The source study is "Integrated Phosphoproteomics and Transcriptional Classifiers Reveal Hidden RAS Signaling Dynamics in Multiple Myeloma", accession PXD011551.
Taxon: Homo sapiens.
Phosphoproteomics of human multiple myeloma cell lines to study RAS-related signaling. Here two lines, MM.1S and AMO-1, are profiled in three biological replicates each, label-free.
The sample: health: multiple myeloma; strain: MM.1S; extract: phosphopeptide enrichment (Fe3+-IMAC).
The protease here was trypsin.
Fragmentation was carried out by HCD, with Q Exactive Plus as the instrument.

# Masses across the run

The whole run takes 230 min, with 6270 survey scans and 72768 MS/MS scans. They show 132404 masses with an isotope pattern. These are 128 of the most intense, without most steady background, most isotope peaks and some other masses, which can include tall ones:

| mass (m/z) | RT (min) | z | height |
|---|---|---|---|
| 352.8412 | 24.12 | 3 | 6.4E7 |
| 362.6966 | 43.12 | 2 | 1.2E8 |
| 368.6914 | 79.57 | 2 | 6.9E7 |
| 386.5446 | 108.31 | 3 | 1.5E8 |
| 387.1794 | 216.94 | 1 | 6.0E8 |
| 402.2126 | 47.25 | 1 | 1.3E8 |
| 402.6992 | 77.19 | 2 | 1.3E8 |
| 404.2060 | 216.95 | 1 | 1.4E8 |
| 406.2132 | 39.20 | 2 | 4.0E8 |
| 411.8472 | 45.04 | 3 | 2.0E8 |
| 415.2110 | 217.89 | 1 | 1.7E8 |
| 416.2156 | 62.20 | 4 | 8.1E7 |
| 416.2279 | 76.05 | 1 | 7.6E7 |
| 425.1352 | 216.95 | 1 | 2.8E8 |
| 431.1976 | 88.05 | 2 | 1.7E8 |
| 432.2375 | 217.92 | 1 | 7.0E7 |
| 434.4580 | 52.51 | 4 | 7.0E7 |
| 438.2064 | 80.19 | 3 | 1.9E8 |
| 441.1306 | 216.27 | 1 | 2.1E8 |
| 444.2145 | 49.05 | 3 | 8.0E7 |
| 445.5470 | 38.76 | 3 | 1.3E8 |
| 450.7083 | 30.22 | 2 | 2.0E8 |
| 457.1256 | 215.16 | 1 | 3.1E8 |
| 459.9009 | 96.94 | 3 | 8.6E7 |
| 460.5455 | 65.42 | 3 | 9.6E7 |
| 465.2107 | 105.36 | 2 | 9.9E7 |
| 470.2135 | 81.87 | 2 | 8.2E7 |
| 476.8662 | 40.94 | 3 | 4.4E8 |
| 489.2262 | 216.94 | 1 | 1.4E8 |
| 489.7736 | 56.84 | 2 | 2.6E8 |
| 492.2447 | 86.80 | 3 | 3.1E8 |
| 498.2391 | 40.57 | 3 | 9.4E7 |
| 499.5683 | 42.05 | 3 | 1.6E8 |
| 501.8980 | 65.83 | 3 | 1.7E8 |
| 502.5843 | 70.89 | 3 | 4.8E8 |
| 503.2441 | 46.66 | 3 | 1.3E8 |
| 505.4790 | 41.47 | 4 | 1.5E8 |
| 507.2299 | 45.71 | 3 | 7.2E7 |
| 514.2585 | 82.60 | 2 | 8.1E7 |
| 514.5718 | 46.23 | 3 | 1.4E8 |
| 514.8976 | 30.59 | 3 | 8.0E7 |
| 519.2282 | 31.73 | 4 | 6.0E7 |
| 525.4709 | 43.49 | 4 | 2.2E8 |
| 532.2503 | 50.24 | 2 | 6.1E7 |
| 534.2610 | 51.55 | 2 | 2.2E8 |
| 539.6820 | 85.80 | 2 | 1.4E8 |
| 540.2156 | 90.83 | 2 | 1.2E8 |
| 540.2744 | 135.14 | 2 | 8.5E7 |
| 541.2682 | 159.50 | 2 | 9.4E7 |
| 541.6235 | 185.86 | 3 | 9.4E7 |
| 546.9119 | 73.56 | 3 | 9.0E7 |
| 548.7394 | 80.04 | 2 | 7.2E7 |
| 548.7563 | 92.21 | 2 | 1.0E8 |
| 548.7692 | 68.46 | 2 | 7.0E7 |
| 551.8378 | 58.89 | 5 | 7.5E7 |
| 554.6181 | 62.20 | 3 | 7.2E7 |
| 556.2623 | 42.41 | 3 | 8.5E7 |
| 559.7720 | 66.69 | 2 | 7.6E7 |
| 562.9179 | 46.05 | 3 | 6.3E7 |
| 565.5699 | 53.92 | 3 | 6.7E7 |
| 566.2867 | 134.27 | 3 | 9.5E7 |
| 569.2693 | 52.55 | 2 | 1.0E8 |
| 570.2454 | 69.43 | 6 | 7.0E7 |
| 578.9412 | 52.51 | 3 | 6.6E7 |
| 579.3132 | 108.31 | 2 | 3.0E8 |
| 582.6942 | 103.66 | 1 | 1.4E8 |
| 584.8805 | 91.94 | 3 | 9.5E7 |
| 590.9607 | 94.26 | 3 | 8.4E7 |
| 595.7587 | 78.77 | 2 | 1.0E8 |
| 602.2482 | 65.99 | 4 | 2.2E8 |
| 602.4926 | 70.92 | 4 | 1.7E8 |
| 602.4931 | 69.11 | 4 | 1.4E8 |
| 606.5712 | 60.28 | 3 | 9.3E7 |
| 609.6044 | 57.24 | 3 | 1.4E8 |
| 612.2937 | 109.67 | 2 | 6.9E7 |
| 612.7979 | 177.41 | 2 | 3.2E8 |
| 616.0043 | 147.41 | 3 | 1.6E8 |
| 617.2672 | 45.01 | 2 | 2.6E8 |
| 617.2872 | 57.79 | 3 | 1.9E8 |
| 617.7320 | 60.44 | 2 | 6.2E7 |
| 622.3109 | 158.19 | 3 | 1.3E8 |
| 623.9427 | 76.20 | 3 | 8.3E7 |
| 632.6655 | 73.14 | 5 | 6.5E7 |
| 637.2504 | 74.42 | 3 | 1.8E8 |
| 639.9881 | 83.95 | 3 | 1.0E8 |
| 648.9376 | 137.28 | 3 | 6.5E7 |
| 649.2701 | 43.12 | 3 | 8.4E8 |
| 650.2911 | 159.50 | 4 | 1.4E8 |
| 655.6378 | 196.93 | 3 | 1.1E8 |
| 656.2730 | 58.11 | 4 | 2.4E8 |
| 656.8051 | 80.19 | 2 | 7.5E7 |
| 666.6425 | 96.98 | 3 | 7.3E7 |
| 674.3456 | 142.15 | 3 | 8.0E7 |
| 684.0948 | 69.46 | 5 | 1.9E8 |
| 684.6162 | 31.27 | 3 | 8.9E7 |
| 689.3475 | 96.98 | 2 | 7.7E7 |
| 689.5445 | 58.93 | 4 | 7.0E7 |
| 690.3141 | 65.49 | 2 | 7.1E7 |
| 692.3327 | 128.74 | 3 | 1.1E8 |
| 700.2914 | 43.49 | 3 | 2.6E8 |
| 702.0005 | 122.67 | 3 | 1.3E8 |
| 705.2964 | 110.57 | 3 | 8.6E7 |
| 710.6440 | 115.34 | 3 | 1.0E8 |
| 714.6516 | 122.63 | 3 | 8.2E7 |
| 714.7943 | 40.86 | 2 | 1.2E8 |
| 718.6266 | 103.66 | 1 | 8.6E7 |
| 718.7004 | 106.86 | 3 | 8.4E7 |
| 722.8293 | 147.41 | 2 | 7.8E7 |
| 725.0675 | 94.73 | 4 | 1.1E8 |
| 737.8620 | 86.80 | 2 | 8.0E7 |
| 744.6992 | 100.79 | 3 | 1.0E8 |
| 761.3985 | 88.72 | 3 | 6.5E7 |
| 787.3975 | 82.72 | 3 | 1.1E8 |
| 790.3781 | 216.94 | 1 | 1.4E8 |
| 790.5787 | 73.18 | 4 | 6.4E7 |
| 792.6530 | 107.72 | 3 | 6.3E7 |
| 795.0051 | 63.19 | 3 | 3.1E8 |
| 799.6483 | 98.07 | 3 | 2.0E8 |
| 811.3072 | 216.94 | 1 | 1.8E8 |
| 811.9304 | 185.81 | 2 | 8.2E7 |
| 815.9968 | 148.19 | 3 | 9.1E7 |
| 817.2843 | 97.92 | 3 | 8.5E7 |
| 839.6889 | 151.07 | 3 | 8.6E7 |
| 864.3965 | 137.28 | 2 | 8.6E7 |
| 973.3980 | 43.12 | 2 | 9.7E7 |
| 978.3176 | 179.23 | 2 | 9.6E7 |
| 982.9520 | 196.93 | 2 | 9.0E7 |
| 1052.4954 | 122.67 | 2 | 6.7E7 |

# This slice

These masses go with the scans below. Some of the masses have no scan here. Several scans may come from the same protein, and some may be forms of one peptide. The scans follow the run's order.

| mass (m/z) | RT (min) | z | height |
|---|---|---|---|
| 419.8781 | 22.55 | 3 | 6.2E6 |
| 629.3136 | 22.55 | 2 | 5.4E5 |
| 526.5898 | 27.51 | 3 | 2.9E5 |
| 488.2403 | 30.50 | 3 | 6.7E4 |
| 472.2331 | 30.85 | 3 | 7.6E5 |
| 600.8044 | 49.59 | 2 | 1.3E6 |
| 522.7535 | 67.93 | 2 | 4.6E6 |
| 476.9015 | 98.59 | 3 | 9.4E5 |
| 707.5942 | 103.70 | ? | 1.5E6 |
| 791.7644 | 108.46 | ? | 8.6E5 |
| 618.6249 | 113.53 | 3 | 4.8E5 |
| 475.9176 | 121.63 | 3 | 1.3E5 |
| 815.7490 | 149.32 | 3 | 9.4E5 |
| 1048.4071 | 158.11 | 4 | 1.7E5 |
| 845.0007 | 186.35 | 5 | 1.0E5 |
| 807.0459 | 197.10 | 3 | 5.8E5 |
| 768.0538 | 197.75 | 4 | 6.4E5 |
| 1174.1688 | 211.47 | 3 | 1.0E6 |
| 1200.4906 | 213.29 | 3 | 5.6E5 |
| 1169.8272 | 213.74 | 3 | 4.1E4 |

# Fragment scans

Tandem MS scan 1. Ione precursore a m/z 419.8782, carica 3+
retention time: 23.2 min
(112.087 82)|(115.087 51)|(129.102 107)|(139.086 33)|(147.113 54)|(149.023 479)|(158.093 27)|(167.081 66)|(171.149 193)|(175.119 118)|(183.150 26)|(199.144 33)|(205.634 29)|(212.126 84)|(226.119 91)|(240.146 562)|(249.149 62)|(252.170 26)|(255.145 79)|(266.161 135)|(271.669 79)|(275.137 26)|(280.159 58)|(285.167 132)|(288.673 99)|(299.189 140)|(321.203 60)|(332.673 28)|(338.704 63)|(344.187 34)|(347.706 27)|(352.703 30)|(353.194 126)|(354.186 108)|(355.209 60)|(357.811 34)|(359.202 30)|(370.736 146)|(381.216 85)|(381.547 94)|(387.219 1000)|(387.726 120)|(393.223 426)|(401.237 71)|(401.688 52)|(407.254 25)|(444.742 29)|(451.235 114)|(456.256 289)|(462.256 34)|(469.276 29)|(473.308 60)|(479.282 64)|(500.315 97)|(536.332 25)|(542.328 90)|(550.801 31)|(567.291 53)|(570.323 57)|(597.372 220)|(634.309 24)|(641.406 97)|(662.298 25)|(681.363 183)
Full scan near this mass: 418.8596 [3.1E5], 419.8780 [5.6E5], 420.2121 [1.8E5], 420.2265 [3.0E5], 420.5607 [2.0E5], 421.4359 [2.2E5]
Fragment matches: {"175.119": "y1", "359.202": "y3", "456.256": "y4", "681.363": "y6", "205.634": "b3++", "401.688": "b6++", "158.093": "y1-NH3", "255.145": "y2-NH3", "567.291": "y5-NH3", "332.673": "y6-NH3++", "479.282": "b4-H3PO4", "240.146": "b4-H3PO4++", "288.673": "b5-H3PO4++", "352.703": "b6-H3PO4++", "444.742": "b8-H3PO4++", "387.219": "precursor-H3PO4+++", "112.087": "immonium R-NH3"}
Peptide call: RRPS[+79.9663]PQPSPR, very strong
From: Serine/arginine repetitive matrix protein 2 (SRRM2, Q9UQ35)

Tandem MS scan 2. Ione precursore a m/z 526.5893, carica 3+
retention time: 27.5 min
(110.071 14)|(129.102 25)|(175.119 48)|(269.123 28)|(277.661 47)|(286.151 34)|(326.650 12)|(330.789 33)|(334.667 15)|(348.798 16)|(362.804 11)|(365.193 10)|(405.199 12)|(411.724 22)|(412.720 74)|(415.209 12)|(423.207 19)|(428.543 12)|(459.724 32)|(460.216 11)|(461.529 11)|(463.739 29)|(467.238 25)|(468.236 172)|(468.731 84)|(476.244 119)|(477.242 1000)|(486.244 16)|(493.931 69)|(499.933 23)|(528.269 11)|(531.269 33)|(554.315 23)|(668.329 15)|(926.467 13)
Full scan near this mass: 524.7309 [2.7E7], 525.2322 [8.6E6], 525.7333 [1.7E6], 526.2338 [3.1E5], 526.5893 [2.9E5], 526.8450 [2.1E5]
Fragment matches: {"175.119": "y1", "477.242": "y4", "415.209": "y8++", "926.467": "y9", "463.739": "y9++", "326.650": "b5++", "460.216": "y4-NH3", "554.315": "b5-H3PO4", "277.661": "b5-H3PO4++", "493.931": "precursor-H3PO4+++"}
Peptide call: ARSRT[+79.9663]PPSAPSQSR, moderate / ARS[+79.9663]RTPPSAPSQSR, very weak
The site of the modification is ambiguous.
From: Serine/arginine repetitive matrix protein 2 (SRRM2, Q9UQ35)

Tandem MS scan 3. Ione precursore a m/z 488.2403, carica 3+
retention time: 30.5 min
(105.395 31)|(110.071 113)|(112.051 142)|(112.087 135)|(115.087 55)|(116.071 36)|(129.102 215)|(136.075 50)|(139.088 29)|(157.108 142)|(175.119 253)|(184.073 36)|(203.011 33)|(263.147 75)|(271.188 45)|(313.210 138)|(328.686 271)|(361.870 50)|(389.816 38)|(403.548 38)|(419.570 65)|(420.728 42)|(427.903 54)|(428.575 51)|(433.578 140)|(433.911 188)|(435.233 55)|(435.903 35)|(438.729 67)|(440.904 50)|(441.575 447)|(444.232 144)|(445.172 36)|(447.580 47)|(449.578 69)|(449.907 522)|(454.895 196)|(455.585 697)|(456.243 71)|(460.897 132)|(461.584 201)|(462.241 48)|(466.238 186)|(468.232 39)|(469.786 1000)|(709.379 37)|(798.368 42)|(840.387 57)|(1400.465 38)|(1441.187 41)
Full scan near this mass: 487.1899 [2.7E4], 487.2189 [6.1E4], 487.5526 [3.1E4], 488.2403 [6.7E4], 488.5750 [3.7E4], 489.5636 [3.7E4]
Fragment matches: {"175.119": "y1", "328.686": "y5++", "420.728": "y7++", "313.210": "b2", "157.108": "b2++", "263.147": "b4-H3PO4++", "709.379": "b6-H3PO4", "455.585": "precursor-H3PO4+++", "112.087": "immonium R-NH3"}
Peptide call: RRET[+79.9663]PSPRPMR, strong
From: Serine/arginine repetitive matrix protein 2 (SRRM2, Q9UQ35)

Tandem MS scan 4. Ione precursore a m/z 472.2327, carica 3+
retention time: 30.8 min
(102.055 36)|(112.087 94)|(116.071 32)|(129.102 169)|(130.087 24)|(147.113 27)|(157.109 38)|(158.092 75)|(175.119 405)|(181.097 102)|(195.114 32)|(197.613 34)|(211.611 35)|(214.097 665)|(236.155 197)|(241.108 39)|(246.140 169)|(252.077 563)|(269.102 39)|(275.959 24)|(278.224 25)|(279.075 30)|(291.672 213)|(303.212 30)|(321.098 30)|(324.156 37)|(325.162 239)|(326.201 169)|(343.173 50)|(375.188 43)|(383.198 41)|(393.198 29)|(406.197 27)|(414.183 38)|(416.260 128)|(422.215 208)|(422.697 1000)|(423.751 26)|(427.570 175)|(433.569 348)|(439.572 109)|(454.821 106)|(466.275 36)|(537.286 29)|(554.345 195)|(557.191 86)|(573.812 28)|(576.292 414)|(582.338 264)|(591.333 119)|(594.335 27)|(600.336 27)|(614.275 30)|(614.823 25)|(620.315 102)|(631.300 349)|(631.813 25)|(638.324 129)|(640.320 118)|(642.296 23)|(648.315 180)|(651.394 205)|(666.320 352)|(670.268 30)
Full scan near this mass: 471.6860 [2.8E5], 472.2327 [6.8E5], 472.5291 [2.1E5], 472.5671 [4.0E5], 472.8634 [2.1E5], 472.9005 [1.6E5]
Fragment matches: {"175.119": "y1", "303.212": "y2", "236.155": "y4++", "375.188": "y6++", "343.173": "b3", "666.320": "b6", "157.109": "y1-H2O", "158.092": "y1-NH3", "554.345": "y5-H3PO4", "651.394": "y6-H3PO4", "326.201": "y6-H3PO4++", "594.335": "y11-H3PO4++", "325.162": "b3-H2O", "422.215": "b4-H2O", "211.611": "b4-H2O++", "648.315": "b6-H2O", "102.055": "a1", "638.324": "a6", "439.572": "precursor-H3PO4+++", "324.156": "PPE internal", "112.087": "immonium R-NH3"}
Peptide call: EGRPPEPT[+79.9663]PAKR, very strong
From: Serine/arginine repetitive matrix protein 2 (SRRM2, Q9UQ35)

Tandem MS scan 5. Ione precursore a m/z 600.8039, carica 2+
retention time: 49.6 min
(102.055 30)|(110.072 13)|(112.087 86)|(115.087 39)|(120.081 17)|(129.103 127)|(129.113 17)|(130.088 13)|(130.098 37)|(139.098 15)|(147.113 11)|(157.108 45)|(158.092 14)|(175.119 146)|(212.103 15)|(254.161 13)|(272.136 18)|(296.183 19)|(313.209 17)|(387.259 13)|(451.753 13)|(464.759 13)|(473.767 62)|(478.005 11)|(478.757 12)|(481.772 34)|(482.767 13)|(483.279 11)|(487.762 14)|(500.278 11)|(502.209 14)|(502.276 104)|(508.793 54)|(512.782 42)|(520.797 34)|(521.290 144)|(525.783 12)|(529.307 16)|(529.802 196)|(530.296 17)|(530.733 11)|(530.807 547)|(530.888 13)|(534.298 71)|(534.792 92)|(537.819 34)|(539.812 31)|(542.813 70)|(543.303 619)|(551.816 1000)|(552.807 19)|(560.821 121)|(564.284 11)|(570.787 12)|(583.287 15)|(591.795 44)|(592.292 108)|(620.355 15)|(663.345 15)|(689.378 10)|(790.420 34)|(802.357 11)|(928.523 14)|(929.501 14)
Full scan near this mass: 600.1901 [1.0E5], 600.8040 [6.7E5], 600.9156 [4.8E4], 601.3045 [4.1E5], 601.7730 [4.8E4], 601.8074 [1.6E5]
Fragment matches: {"175.119": "y1", "620.355": "y5", "313.209": "b2", "157.108": "y1-H2O", "158.092": "y1-NH3", "272.136": "y2-NH3", "689.378": "y6-H3PO4", "790.420": "y7-H3PO4", "473.767": "y8-H3PO4++", "296.183": "b2-NH3", "483.279": "b4-H3PO4", "928.523": "b8-H3PO4", "464.759": "b8-H3PO4++", "129.113": "a1", "551.816": "precursor-H3PO4++", "591.795": "precursor-H2O++", "592.292": "precursor-NH3++", "112.087": "immonium R-NH3", "120.081": "immonium F"}
Peptide call: RRTS[+79.9663]LFANR, moderate / RRT[+79.9663]SLFANR, very weak
The site of the modification is ambiguous.
From: Arf-GAP with GTPase, ANK repeat and PH domain-containing protein 2 (AGAP2, Q99490)

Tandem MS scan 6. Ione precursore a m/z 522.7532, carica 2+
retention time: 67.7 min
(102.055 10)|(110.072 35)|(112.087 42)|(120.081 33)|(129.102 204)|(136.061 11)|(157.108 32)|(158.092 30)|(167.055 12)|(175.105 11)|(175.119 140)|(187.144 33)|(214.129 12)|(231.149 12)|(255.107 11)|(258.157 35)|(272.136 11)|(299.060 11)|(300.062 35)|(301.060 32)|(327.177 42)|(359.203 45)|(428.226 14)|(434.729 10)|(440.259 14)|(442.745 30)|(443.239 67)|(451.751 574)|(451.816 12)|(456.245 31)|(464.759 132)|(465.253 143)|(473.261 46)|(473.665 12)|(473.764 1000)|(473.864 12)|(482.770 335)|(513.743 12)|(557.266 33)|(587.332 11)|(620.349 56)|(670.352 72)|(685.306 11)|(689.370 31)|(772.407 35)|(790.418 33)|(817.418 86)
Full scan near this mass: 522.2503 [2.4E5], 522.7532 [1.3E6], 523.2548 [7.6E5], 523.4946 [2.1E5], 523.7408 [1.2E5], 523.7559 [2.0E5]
Fragment matches: {"175.119": "y1", "620.349": "y5", "258.157": "b2", "685.306": "b5", "157.108": "y1-H2O", "158.092": "y1-NH3", "272.136": "y2-NH3", "689.370": "y6-H3PO4", "790.418": "y7-H3PO4", "327.177": "b3-H3PO4", "440.259": "b4-H3PO4", "587.332": "b5-H3PO4", "772.407": "b7-H3PO4", "473.764": "precursor-H3PO4++", "513.743": "precursor-H2O++", "112.087": "immonium R-NH3", "120.081": "immonium F"}
Peptide call: RTS[+79.9663]LFANR, very strong
From: Arf-GAP with GTPase, ANK repeat and PH domain-containing protein 2 (AGAP2, Q99490)

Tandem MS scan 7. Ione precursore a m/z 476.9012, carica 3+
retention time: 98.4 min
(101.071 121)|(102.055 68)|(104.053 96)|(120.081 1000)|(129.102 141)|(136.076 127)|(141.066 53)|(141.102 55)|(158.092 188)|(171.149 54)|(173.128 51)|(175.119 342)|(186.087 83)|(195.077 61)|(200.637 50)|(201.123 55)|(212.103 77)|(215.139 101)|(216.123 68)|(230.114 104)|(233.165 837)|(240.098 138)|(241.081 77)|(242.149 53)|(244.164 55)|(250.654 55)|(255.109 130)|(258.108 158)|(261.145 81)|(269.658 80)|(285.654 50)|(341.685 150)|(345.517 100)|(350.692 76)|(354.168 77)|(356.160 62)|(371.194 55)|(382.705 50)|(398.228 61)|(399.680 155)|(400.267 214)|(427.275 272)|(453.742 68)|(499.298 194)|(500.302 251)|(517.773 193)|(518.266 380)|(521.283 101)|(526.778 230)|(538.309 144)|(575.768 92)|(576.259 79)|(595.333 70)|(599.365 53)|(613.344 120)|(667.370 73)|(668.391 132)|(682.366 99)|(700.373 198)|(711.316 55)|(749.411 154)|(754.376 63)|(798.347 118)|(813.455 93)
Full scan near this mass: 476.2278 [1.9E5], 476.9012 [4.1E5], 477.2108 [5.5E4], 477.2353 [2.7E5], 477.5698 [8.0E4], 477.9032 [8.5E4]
Fragment matches: {"175.119": "y1", "400.267": "y3", "200.637": "y3++", "711.316": "y6", "356.160": "y6++", "798.347": "y7", "399.680": "y7++", "518.266": "b4", "158.092": "y1-NH3", "350.692": "y7-H3PO4++", "813.455": "y8-H3PO4", "575.768": "y10-H2O++", "576.259": "y10-NH3++", "613.344": "b5-H2O", "700.373": "b6-H2O", "233.165": "a2", "173.128": "LS-CO internal", "201.123": "LS internal", "230.114": "QE-CO internal", "240.098": "QE-H2O internal", "242.149": "IQ internal", "258.108": "QE internal", "371.194": "IQE internal", "101.071": "immonium Q", "102.055": "immonium E", "120.081": "immonium F"}
Peptide call: FIQELSGSS[+79.9663]PKR, moderate / FIQELSGS[+79.9663]SPKR, very weak
The site of the modification is ambiguous.
From: Transcription factor AP-4 (TFAP4, Q01664)

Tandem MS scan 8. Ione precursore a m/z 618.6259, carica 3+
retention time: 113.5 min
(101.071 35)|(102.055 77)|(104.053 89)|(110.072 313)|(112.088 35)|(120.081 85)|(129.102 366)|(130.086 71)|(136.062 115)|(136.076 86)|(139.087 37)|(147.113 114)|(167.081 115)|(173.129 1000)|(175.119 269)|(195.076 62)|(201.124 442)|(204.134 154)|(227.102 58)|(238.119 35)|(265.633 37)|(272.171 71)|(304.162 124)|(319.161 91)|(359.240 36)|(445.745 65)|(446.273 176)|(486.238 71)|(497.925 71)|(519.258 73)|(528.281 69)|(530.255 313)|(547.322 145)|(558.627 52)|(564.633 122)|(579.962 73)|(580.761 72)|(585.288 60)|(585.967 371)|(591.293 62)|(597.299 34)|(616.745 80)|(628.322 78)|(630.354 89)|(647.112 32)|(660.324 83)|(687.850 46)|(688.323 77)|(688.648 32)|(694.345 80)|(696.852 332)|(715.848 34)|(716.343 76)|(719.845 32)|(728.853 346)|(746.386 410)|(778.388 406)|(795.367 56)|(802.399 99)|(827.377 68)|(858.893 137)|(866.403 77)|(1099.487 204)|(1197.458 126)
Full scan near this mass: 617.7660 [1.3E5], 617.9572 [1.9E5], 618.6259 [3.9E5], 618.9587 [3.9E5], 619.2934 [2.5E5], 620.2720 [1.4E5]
Fragment matches: {"175.119": "y1", "359.240": "y3", "446.273": "y4", "547.322": "y5", "694.345": "y6", "866.403": "y8", "827.377": "y14++", "201.124": "b2", "580.761": "b10++", "630.354": "y6-CH4SO", "660.324": "y12-H3PO4++", "728.853": "y13-H3PO4++", "778.388": "y14-H3PO4++", "445.745": "b8-H3PO4++", "173.129": "a2", "585.967": "precursor-H3PO4+++", "104.053": "immonium M", "110.072": "immonium H", "112.088": "immonium R-NH3"}
Peptide call: SLVHRLS[+79.9663]DGDM[+15.9949]TSALR, very strong
From: ATR-interacting protein (ATRIP, Q8WXE1)

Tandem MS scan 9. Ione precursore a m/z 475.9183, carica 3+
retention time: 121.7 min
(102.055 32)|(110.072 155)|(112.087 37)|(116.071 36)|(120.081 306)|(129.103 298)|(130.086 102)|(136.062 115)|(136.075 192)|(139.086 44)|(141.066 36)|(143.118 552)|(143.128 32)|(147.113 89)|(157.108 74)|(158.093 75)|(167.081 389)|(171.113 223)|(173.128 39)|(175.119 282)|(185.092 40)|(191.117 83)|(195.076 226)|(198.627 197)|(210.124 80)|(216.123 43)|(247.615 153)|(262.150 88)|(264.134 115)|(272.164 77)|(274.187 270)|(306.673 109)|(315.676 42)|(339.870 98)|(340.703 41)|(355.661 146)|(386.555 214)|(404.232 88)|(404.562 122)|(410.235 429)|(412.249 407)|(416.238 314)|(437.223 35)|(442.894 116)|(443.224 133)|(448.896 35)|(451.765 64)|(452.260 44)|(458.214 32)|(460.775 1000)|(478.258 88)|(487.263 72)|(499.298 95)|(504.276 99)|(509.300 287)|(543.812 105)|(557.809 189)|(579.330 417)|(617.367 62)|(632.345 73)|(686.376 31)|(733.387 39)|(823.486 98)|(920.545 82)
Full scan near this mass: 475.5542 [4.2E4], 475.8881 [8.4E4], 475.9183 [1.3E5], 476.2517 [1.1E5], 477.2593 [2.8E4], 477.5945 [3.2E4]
Fragment matches: {"175.119": "y1", "823.486": "y8", "412.249": "y8++", "920.545": "y9", "460.775": "y9++", "509.300": "y10++", "171.113": "b2", "157.108": "y1-H2O", "158.093": "y1-NH3", "452.260": "y9-NH3++", "543.812": "y11-H3PO4++", "579.330": "y12-H3PO4++", "143.118": "a2", "112.087": "immonium R-NH3"}
Peptide call: GLAS[+79.9663]PPPGGALRPR, strong
From: Proline-rich transmembrane protein 3 (PRRT3, Q5FWE3)

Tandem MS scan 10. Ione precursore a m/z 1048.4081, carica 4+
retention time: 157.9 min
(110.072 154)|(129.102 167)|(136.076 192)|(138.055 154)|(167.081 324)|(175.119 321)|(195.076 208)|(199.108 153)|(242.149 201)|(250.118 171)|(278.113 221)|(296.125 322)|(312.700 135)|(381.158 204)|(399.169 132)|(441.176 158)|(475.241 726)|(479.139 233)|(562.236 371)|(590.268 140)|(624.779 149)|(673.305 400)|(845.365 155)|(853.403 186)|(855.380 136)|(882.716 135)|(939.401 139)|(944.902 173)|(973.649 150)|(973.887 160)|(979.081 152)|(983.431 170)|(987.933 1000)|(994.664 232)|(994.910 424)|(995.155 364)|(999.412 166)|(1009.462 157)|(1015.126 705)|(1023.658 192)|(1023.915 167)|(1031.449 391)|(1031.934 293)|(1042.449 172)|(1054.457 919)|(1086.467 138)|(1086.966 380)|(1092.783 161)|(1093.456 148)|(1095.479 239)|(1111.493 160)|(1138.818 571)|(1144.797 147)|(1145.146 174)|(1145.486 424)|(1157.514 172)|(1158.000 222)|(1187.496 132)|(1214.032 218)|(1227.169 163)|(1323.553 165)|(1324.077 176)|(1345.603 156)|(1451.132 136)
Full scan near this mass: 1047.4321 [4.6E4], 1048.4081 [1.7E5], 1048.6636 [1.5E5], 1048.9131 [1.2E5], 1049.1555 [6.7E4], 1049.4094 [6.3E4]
Fragment matches: {"175.119": "y1", "475.241": "y3", "590.268": "y4", "983.431": "y7", "1111.493": "y8", "624.779": "y9++", "1345.603": "y10", "673.305": "y10++", "939.401": "y15++", "987.933": "y16++", "1031.449": "y17++", "1095.479": "y18++", "1323.553": "y22++", "882.716": "y22+++", "979.081": "y25+++", "1054.457": "y27+++", "1092.783": "y28+++", "973.649": "y33++++", "1086.467": "y18-H2O++", "1086.966": "y18-NH3++", "399.169": "b4-H3PO4", "479.139": "b4-H2O", "562.236": "b5-H3PO4", "1023.658": "precursor-H3PO4++++", "199.108": "PT internal", "110.072": "immonium H", "136.076": "immonium Y", "1023.915": "precursor-H3PO4++++ M+1"}
Peptide call: MS[+79.9663]PTYSS[+79.9663]DPESSDYGHVQSPPSC[+57.0215]TSPHQMYVDHYR at M+1, very weak / MS[+79.9663]PTYSSDPESS[+79.9663]DYGHVQSPPSC[+57.0215]TSPHQMYVDHYR at M+1, very weak / MS[+79.9663]PTYSSDPES[+79.9663]SDYGHVQSPPSC[+57.0215]TSPHQMYVDHYR at M+1, very weak / MS[+79.9663]PTYS[+79.9663]SDPESSDYGHVQSPPSC[+57.0215]TSPHQMYVDHYR at M+1, very weak
The site of the modification is ambiguous.
From: Elongin-A (ELOA, Q14241), if the peptide is right

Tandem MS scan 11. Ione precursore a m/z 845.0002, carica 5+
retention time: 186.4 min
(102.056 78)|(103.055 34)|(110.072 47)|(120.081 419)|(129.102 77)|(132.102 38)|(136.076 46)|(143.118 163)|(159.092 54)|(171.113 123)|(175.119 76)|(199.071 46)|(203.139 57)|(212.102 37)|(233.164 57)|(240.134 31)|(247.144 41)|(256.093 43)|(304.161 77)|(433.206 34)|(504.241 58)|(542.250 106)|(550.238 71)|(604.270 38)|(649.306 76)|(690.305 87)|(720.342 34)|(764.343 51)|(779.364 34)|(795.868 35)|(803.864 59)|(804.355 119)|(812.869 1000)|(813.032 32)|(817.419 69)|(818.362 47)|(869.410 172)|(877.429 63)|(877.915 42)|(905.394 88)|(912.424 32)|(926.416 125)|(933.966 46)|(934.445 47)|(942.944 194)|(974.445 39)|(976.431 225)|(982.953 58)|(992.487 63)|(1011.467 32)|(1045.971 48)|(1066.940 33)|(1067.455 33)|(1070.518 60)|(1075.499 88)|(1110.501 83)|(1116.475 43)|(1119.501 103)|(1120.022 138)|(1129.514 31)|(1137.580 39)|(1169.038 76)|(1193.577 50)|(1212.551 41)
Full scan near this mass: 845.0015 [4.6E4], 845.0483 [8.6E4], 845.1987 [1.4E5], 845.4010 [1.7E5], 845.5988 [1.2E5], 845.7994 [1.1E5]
Fragment matches: {"175.119": "y1", "304.161": "y2", "433.206": "y3", "504.241": "y4", "690.305": "y6", "818.362": "y8", "905.394": "y9", "976.431": "y10", "1075.499": "y11", "1212.551": "y12", "764.343": "y15++", "812.869": "y16++", "542.250": "y16+++", "869.410": "y17++", "942.944": "y18++", "992.487": "y19++", "171.113": "b2", "817.419": "b8", "926.416": "b17++", "982.953": "b18++", "1011.467": "b19++", "1119.501": "b21++", "1169.038": "b22++", "803.864": "y16-H2O++", "804.355": "y16-NH3++", "1120.022": "y22-H2O++", "240.134": "b3-H2O", "779.364": "b15-H3PO4++", "877.429": "b17-H3PO4++", "933.966": "b18-H3PO4++", "974.445": "b18-NH3++", "1045.971": "b20-H2O++", "1070.518": "b21-H3PO4++", "1110.501": "b21-H2O++", "1193.577": "b23-H3PO4++", "143.118": "a2", "212.102": "PN internal", "247.144": "VF internal", "550.238": "PNSNH internal", "649.306": "PNSNHV internal", "102.056": "immonium E", "110.072": "immonium H", "120.081": "immonium F"}
Peptide call: AVSPPHLDGPPS[+79.9663]PRS[+79.9663]PVIGSEVFLPNSNHVASGAGEAEER, moderate / AVS[+79.9663]PPHLDGPPSPRS[+79.9663]PVIGSEVFLPNSNHVASGAGEAEER, very weak
The site of the modification is ambiguous.
From: Protein PML (PML, P29590)

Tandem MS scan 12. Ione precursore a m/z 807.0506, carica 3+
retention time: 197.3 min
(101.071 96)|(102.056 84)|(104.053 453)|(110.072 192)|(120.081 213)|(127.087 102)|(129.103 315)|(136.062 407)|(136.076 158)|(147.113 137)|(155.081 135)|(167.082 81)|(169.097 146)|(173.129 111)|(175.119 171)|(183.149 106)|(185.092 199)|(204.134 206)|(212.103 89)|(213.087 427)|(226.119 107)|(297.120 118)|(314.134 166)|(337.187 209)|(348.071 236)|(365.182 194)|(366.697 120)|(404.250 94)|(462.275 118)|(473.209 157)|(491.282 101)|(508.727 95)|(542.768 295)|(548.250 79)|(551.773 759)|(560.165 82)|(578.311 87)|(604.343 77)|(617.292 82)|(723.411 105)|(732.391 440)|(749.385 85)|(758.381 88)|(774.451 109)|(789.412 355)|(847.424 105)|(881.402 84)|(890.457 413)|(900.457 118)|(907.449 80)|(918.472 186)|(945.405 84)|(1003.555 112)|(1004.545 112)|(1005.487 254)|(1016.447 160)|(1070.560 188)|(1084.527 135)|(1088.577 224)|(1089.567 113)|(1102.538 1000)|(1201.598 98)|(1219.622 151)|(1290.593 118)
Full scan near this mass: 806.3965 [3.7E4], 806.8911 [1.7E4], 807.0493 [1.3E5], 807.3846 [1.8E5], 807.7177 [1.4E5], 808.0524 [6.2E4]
Fragment matches: {"147.113": "y1", "204.134": "y2", "404.250": "y4", "491.282": "y5", "578.311": "y6", "732.391": "y8", "366.697": "y8++", "789.412": "y9", "890.457": "y10", "1005.487": "y11", "1102.538": "y12", "551.773": "y12++", "617.292": "y13++", "1290.593": "y14", "945.405": "b10", "1016.447": "b11", "129.103": "y1-H2O", "1084.527": "y12-H2O", "542.768": "y12-H2O++", "847.424": "b10-H3PO4", "918.472": "b11-H3PO4", "1088.577": "b13-H3PO4", "1219.622": "b14-H3PO4", "127.087": "PG-CO internal", "155.081": "PG internal", "185.092": "PD-CO internal", "212.103": "GPG internal", "213.087": "PD internal", "314.134": "PDT internal", "104.053": "immonium M"}
Peptide call: GSST[+79.9663]PPGPIAALGMPDTGPGSSSLGK, weak / GSS[+79.9663]TPPGPIAALGMPDTGPGSSSLGK, very weak / GS[+79.9663]STPPGPIAALGMPDTGPGSSSLGK, very weak
The site of the modification is ambiguous.
From: FYVE, RhoGEF and PH domain-containing protein 3 (FGD3, Q5JSP0)

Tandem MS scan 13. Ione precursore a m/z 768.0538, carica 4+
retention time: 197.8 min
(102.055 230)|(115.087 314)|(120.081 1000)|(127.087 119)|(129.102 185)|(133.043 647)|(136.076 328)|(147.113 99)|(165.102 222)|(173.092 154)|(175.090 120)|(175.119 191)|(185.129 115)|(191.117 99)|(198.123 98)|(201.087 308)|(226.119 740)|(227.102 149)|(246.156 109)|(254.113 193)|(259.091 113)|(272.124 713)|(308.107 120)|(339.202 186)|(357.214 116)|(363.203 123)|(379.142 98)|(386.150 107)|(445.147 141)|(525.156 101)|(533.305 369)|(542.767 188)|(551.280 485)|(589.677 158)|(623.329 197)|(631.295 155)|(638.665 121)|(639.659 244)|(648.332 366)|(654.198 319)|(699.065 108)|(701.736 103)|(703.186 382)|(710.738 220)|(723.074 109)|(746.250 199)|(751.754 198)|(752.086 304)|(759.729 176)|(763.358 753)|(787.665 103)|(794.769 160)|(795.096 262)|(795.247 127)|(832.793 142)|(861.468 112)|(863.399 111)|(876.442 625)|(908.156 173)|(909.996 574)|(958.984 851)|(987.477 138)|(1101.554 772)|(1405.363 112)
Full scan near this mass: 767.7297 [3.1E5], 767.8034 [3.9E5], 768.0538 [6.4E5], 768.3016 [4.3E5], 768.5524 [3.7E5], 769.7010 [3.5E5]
Fragment matches: {"175.119": "y1", "246.156": "y2", "533.305": "y5", "648.332": "y6", "763.358": "y7", "876.442": "y8", "1101.554": "y10", "551.280": "y10++", "631.295": "y11++", "638.665": "b10++", "1405.363": "b11", "703.186": "b11++", "759.729": "b12++", "795.247": "b13++", "987.477": "y9-NH3", "542.767": "y10-NH3++", "525.156": "b9-H3PO4++", "589.677": "b10-H3PO4++", "654.198": "b11-H3PO4++", "710.738": "b12-H3PO4++", "175.090": "a2", "185.129": "LA internal", "198.123": "PQ-CO internal", "226.119": "PQ internal", "259.091": "EE internal", "308.107": "FC[+57.0215] internal", "339.202": "PQL internal", "379.142": "AFC[+57.0215] internal", "386.150": "C[+57.0215]PQ internal", "102.055": "immonium E", "120.081": "immonium F", "133.043": "immonium C(cam)"}
Peptide call: AMDNHS[+79.9663]DS[+79.9663]EEELAAFC[+57.0215]PQLDDSTVAR at M+1, very strong
From: Reticulophagy regulator 3 (RETREG3, Q86VR2)

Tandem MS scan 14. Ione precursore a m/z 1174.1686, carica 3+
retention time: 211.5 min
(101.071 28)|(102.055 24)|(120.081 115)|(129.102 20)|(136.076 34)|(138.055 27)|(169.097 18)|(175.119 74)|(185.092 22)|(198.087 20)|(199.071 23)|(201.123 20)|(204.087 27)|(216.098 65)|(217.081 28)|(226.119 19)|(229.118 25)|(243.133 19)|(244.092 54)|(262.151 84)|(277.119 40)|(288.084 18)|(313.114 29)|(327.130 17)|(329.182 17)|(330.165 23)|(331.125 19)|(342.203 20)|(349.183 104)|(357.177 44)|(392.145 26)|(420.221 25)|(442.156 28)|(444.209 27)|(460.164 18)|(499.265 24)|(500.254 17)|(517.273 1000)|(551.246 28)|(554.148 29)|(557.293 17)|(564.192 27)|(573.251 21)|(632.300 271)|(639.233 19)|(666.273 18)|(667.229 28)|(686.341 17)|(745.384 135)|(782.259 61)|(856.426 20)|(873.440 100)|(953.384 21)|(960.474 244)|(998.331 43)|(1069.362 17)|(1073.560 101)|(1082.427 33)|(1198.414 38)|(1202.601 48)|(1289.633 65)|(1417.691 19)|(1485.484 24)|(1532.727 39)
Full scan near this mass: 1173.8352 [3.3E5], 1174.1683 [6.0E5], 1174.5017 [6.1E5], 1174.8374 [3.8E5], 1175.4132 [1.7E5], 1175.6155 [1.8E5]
Fragment matches: {"175.119": "y1", "262.151": "y2", "349.183": "y3", "420.221": "y4", "517.273": "y5", "632.300": "y6", "745.384": "y7", "873.440": "y8", "960.474": "y9", "1073.560": "y10", "1202.601": "y11", "1289.633": "y12", "1417.691": "y13", "1532.727": "y14", "185.092": "b2", "554.148": "b5", "667.229": "b6", "782.259": "b7", "998.331": "b9", "1198.414": "b11", "1485.484": "b14", "499.265": "y5-H2O", "169.097": "PA internal", "198.087": "QS-H2O internal", "199.071": "DT-H2O internal", "201.123": "LS internal", "216.098": "QS internal", "217.081": "DT internal", "229.118": "DL internal", "243.133": "EL internal", "244.092": "DQ internal", "277.119": "FE internal", "288.084": "GDD internal", "313.114": "DQS-H2O internal", "329.182": "LSQ internal", "330.165": "LDT internal", "331.125": "DQS internal", "342.203": "LLD internal", "357.177": "LDQ internal", "392.145": "DFE internal", "444.209": "LDQS internal", "460.164": "DQSE internal", "101.071": "immonium Q", "102.055": "immonium E", "120.081": "immonium F"}
Peptide call: SPS[+79.9663]SDLDTDAEGDDFELLDQSELSQLDPASSR at M+1, weak / SPSS[+79.9663]DLDTDAEGDDFELLDQSELSQLDPASSR at M+1, weak / S[+79.9663]PSSDLDTDAEGDDFELLDQSELSQLDPASSR at M+1, very weak
The site of the modification is ambiguous.
From: Reticulophagy regulator 3 (RETREG3, Q86VR2)

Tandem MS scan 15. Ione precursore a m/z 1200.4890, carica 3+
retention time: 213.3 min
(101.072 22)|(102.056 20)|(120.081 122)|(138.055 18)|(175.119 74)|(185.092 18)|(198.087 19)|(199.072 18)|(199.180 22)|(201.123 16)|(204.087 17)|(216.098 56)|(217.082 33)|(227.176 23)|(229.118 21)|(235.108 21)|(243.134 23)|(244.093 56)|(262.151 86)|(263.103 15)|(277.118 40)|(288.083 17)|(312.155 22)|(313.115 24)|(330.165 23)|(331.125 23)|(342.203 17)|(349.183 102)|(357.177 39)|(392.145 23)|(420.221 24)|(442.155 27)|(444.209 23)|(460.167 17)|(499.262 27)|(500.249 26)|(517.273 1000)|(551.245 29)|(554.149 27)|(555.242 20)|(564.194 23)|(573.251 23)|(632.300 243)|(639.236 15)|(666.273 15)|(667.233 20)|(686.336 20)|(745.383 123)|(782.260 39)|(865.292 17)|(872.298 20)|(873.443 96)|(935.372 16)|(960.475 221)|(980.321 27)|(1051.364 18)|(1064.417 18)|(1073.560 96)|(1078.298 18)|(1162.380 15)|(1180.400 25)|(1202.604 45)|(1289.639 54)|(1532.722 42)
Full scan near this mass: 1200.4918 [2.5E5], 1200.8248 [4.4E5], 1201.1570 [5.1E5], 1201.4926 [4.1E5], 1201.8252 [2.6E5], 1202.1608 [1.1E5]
Fragment matches: {"175.119": "y1", "262.151": "y2", "349.183": "y3", "420.221": "y4", "517.273": "y5", "632.300": "y6", "745.383": "y7", "873.443": "y8", "960.475": "y9", "1073.560": "y10", "1202.604": "y11", "1289.639": "y12", "1532.722": "y14", "185.092": "b2", "554.149": "b5", "667.233": "b6", "782.260": "b7", "1078.298": "b9", "499.262": "y5-H2O", "500.249": "y5-NH3", "865.292": "b8-H3PO4", "980.321": "b9-H3PO4", "1051.364": "b10-H3PO4", "1180.400": "b11-H3PO4", "639.236": "a6", "198.087": "QS-H2O internal", "199.072": "SE-H2O internal", "199.180": "LL-CO internal", "201.123": "LS internal", "216.098": "QS internal", "217.082": "SE internal", "227.176": "LL internal", "229.118": "DL internal", "235.108": "DF-CO internal", "243.134": "EL internal", "244.093": "DQ internal", "263.103": "DF internal", "277.118": "FE internal", "288.083": "GDD internal", "312.155": "SEL-H2O internal", "313.115": "DQS-H2O internal", "330.165": "SEL internal", "331.125": "DQS internal", "342.203": "LLD internal", "357.177": "LDQ internal", "392.145": "DFE internal", "444.209": "LDQS internal", "460.167": "DQSE internal", "101.072": "immonium Q", "102.056": "immonium E", "120.081": "immonium F"}
Peptide call: SPS[+79.9663]SDLDT[+79.9663]DAEGDDFELLDQSELSQLDPASSR, weak / SPSS[+79.9663]DLDT[+79.9663]DAEGDDFELLDQSELSQLDPASSR, very weak / S[+79.9663]PSSDLDT[+79.9663]DAEGDDFELLDQSELSQLDPASSR, very weak
The site of the modification is ambiguous.
From: Reticulophagy regulator 3 (RETREG3, Q86VR2)

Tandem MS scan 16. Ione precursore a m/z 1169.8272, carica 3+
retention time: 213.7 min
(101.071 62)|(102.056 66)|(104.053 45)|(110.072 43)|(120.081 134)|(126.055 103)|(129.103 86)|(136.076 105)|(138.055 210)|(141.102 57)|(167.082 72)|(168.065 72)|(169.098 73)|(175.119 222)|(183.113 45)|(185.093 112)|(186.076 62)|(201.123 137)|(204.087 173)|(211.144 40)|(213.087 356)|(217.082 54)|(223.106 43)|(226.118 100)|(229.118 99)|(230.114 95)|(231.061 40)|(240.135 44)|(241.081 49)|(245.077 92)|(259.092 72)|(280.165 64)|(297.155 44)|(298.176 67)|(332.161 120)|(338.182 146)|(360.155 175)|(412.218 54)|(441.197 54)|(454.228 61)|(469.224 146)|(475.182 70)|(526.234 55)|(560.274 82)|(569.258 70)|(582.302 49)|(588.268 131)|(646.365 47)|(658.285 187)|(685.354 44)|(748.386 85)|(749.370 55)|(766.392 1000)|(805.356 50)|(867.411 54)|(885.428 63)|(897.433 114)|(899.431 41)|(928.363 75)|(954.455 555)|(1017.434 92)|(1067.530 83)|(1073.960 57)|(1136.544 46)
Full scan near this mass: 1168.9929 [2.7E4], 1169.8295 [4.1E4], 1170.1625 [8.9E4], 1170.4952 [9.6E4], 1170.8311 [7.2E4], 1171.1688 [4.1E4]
Fragment matches: {"175.119": "y1", "338.182": "y2", "469.224": "y3", "582.302": "y4", "766.392": "y6", "897.433": "y7", "954.455": "y8", "1067.530": "y9", "229.118": "b2", "441.197": "b4", "588.268": "b5", "885.428": "b8", "748.386": "y6-H2O", "749.370": "y6-NH3", "1136.544": "y10-H3PO4", "867.411": "b8-H2O", "201.123": "a2", "298.176": "a3", "560.274": "a5", "141.102": "PA-CO internal", "167.082": "PS-H2O internal", "169.098": "PA internal", "185.093": "PS internal", "211.144": "LP internal", "213.087": "PD internal", "217.082": "DT internal", "226.118": "PAG internal", "231.061": "DD internal", "245.077": "DE internal", "332.161": "FPS internal", "360.155": "PDF internal", "412.218": "PSIN internal", "454.228": "PAGLD internal", "569.258": "PAGLDD internal", "658.285": "PSINMD internal", "102.056": "immonium E", "104.053": "immonium M", "120.081": "immonium F", "136.076": "immonium Y"}
Peptide call: DLPDFPSINMDPAGLDDEDDTS[+79.9663]IGMPSLMYR, moderate / DLPDFPSINMDPAGLDDEDDT[+79.9663]SIGMPSLMYR, very weak / DLPDFPS[+79.9663]INMDPAGLDDEDDTSIGMPSLMYR, very weak
The site of the modification is ambiguous.
From: Reticulophagy regulator 3 (RETREG3, Q86VR2)

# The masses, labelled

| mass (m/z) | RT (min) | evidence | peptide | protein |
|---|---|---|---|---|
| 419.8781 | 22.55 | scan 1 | RRPS[+79.9663]PQPSPR | SRRM2 |
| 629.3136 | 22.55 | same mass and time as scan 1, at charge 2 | RRPS[+79.9663]PQPSPR | SRRM2 |
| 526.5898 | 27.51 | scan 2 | ARSRT[+79.9663]PPSAPSQSR (site uncertain) | SRRM2 |
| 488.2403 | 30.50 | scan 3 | RRET[+79.9663]PSPRPMR | SRRM2 |
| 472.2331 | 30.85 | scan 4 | EGRPPEPT[+79.9663]PAKR | SRRM2 |
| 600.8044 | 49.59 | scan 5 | RRTS[+79.9663]LFANR (site uncertain) | AGAP2 |
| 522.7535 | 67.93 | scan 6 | RTS[+79.9663]LFANR | AGAP2 |
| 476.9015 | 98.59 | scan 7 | FIQELSGSS[+79.9663]PKR (site uncertain) | TFAP4 |
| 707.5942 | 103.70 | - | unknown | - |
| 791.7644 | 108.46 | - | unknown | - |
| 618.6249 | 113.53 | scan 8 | SLVHRLS[+79.9663]DGDM[+15.9949]TSALR | ATRIP |
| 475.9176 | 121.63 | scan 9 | GLAS[+79.9663]PPPGGALRPR | PRRT3 |
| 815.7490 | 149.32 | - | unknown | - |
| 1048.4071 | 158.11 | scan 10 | MS[+79.9663]PTYSS[+79.9663]DPESSDYGHVQSPPSC[+57.0215]TSPHQMYVDHYR at M+1 (only a guess) | ELOA, if the peptide is right |
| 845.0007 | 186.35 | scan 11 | AVSPPHLDGPPS[+79.9663]PRS[+79.9663]PVIGSEVFLPNSNHVASGAGEAEER (site uncertain) | PML |
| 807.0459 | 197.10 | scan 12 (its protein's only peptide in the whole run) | GSST[+79.9663]PPGPIAALGMPDTGPGSSSLGK (site uncertain) | FGD3 (rests on one peptide) |
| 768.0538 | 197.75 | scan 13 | AMDNHS[+79.9663]DS[+79.9663]EEELAAFC[+57.0215]PQLDDSTVAR at M+1 | RETREG3 |
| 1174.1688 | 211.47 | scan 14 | SPS[+79.9663]SDLDTDAEGDDFELLDQSELSQLDPASSR at M+1 (site uncertain) | RETREG3 |
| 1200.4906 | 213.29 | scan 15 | SPS[+79.9663]SDLDT[+79.9663]DAEGDDFELLDQSELSQLDPASSR (site uncertain) | RETREG3 |
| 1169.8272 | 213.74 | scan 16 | DLPDFPSINMDPAGLDDEDDTS[+79.9663]IGMPSLMYR (site uncertain) | RETREG3 |

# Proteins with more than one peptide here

- Scans 1, 2, 3 and 4: 4 peptides of Serine/arginine repetitive matrix protein 2 (SRRM2, Q9UQ35). These scans cover residues 2405-2418, 2592-2603, 2699-2708 and 2735-2745 of its 2752 residues.
- Scans 5 and 6: 2 peptides of Arf-GAP with GTPase, ANK repeat and PH domain-containing protein 2 (AGAP2, Q99490). These scans cover residues 645-653 of its 1192 residues.
- Scans 13, 14, 15 and 16: 3 peptides of Reticulophagy regulator 3 (RETREG3, Q86VR2). These scans cover residues 253-278, 329-359 and 433-464 of its 466 residues.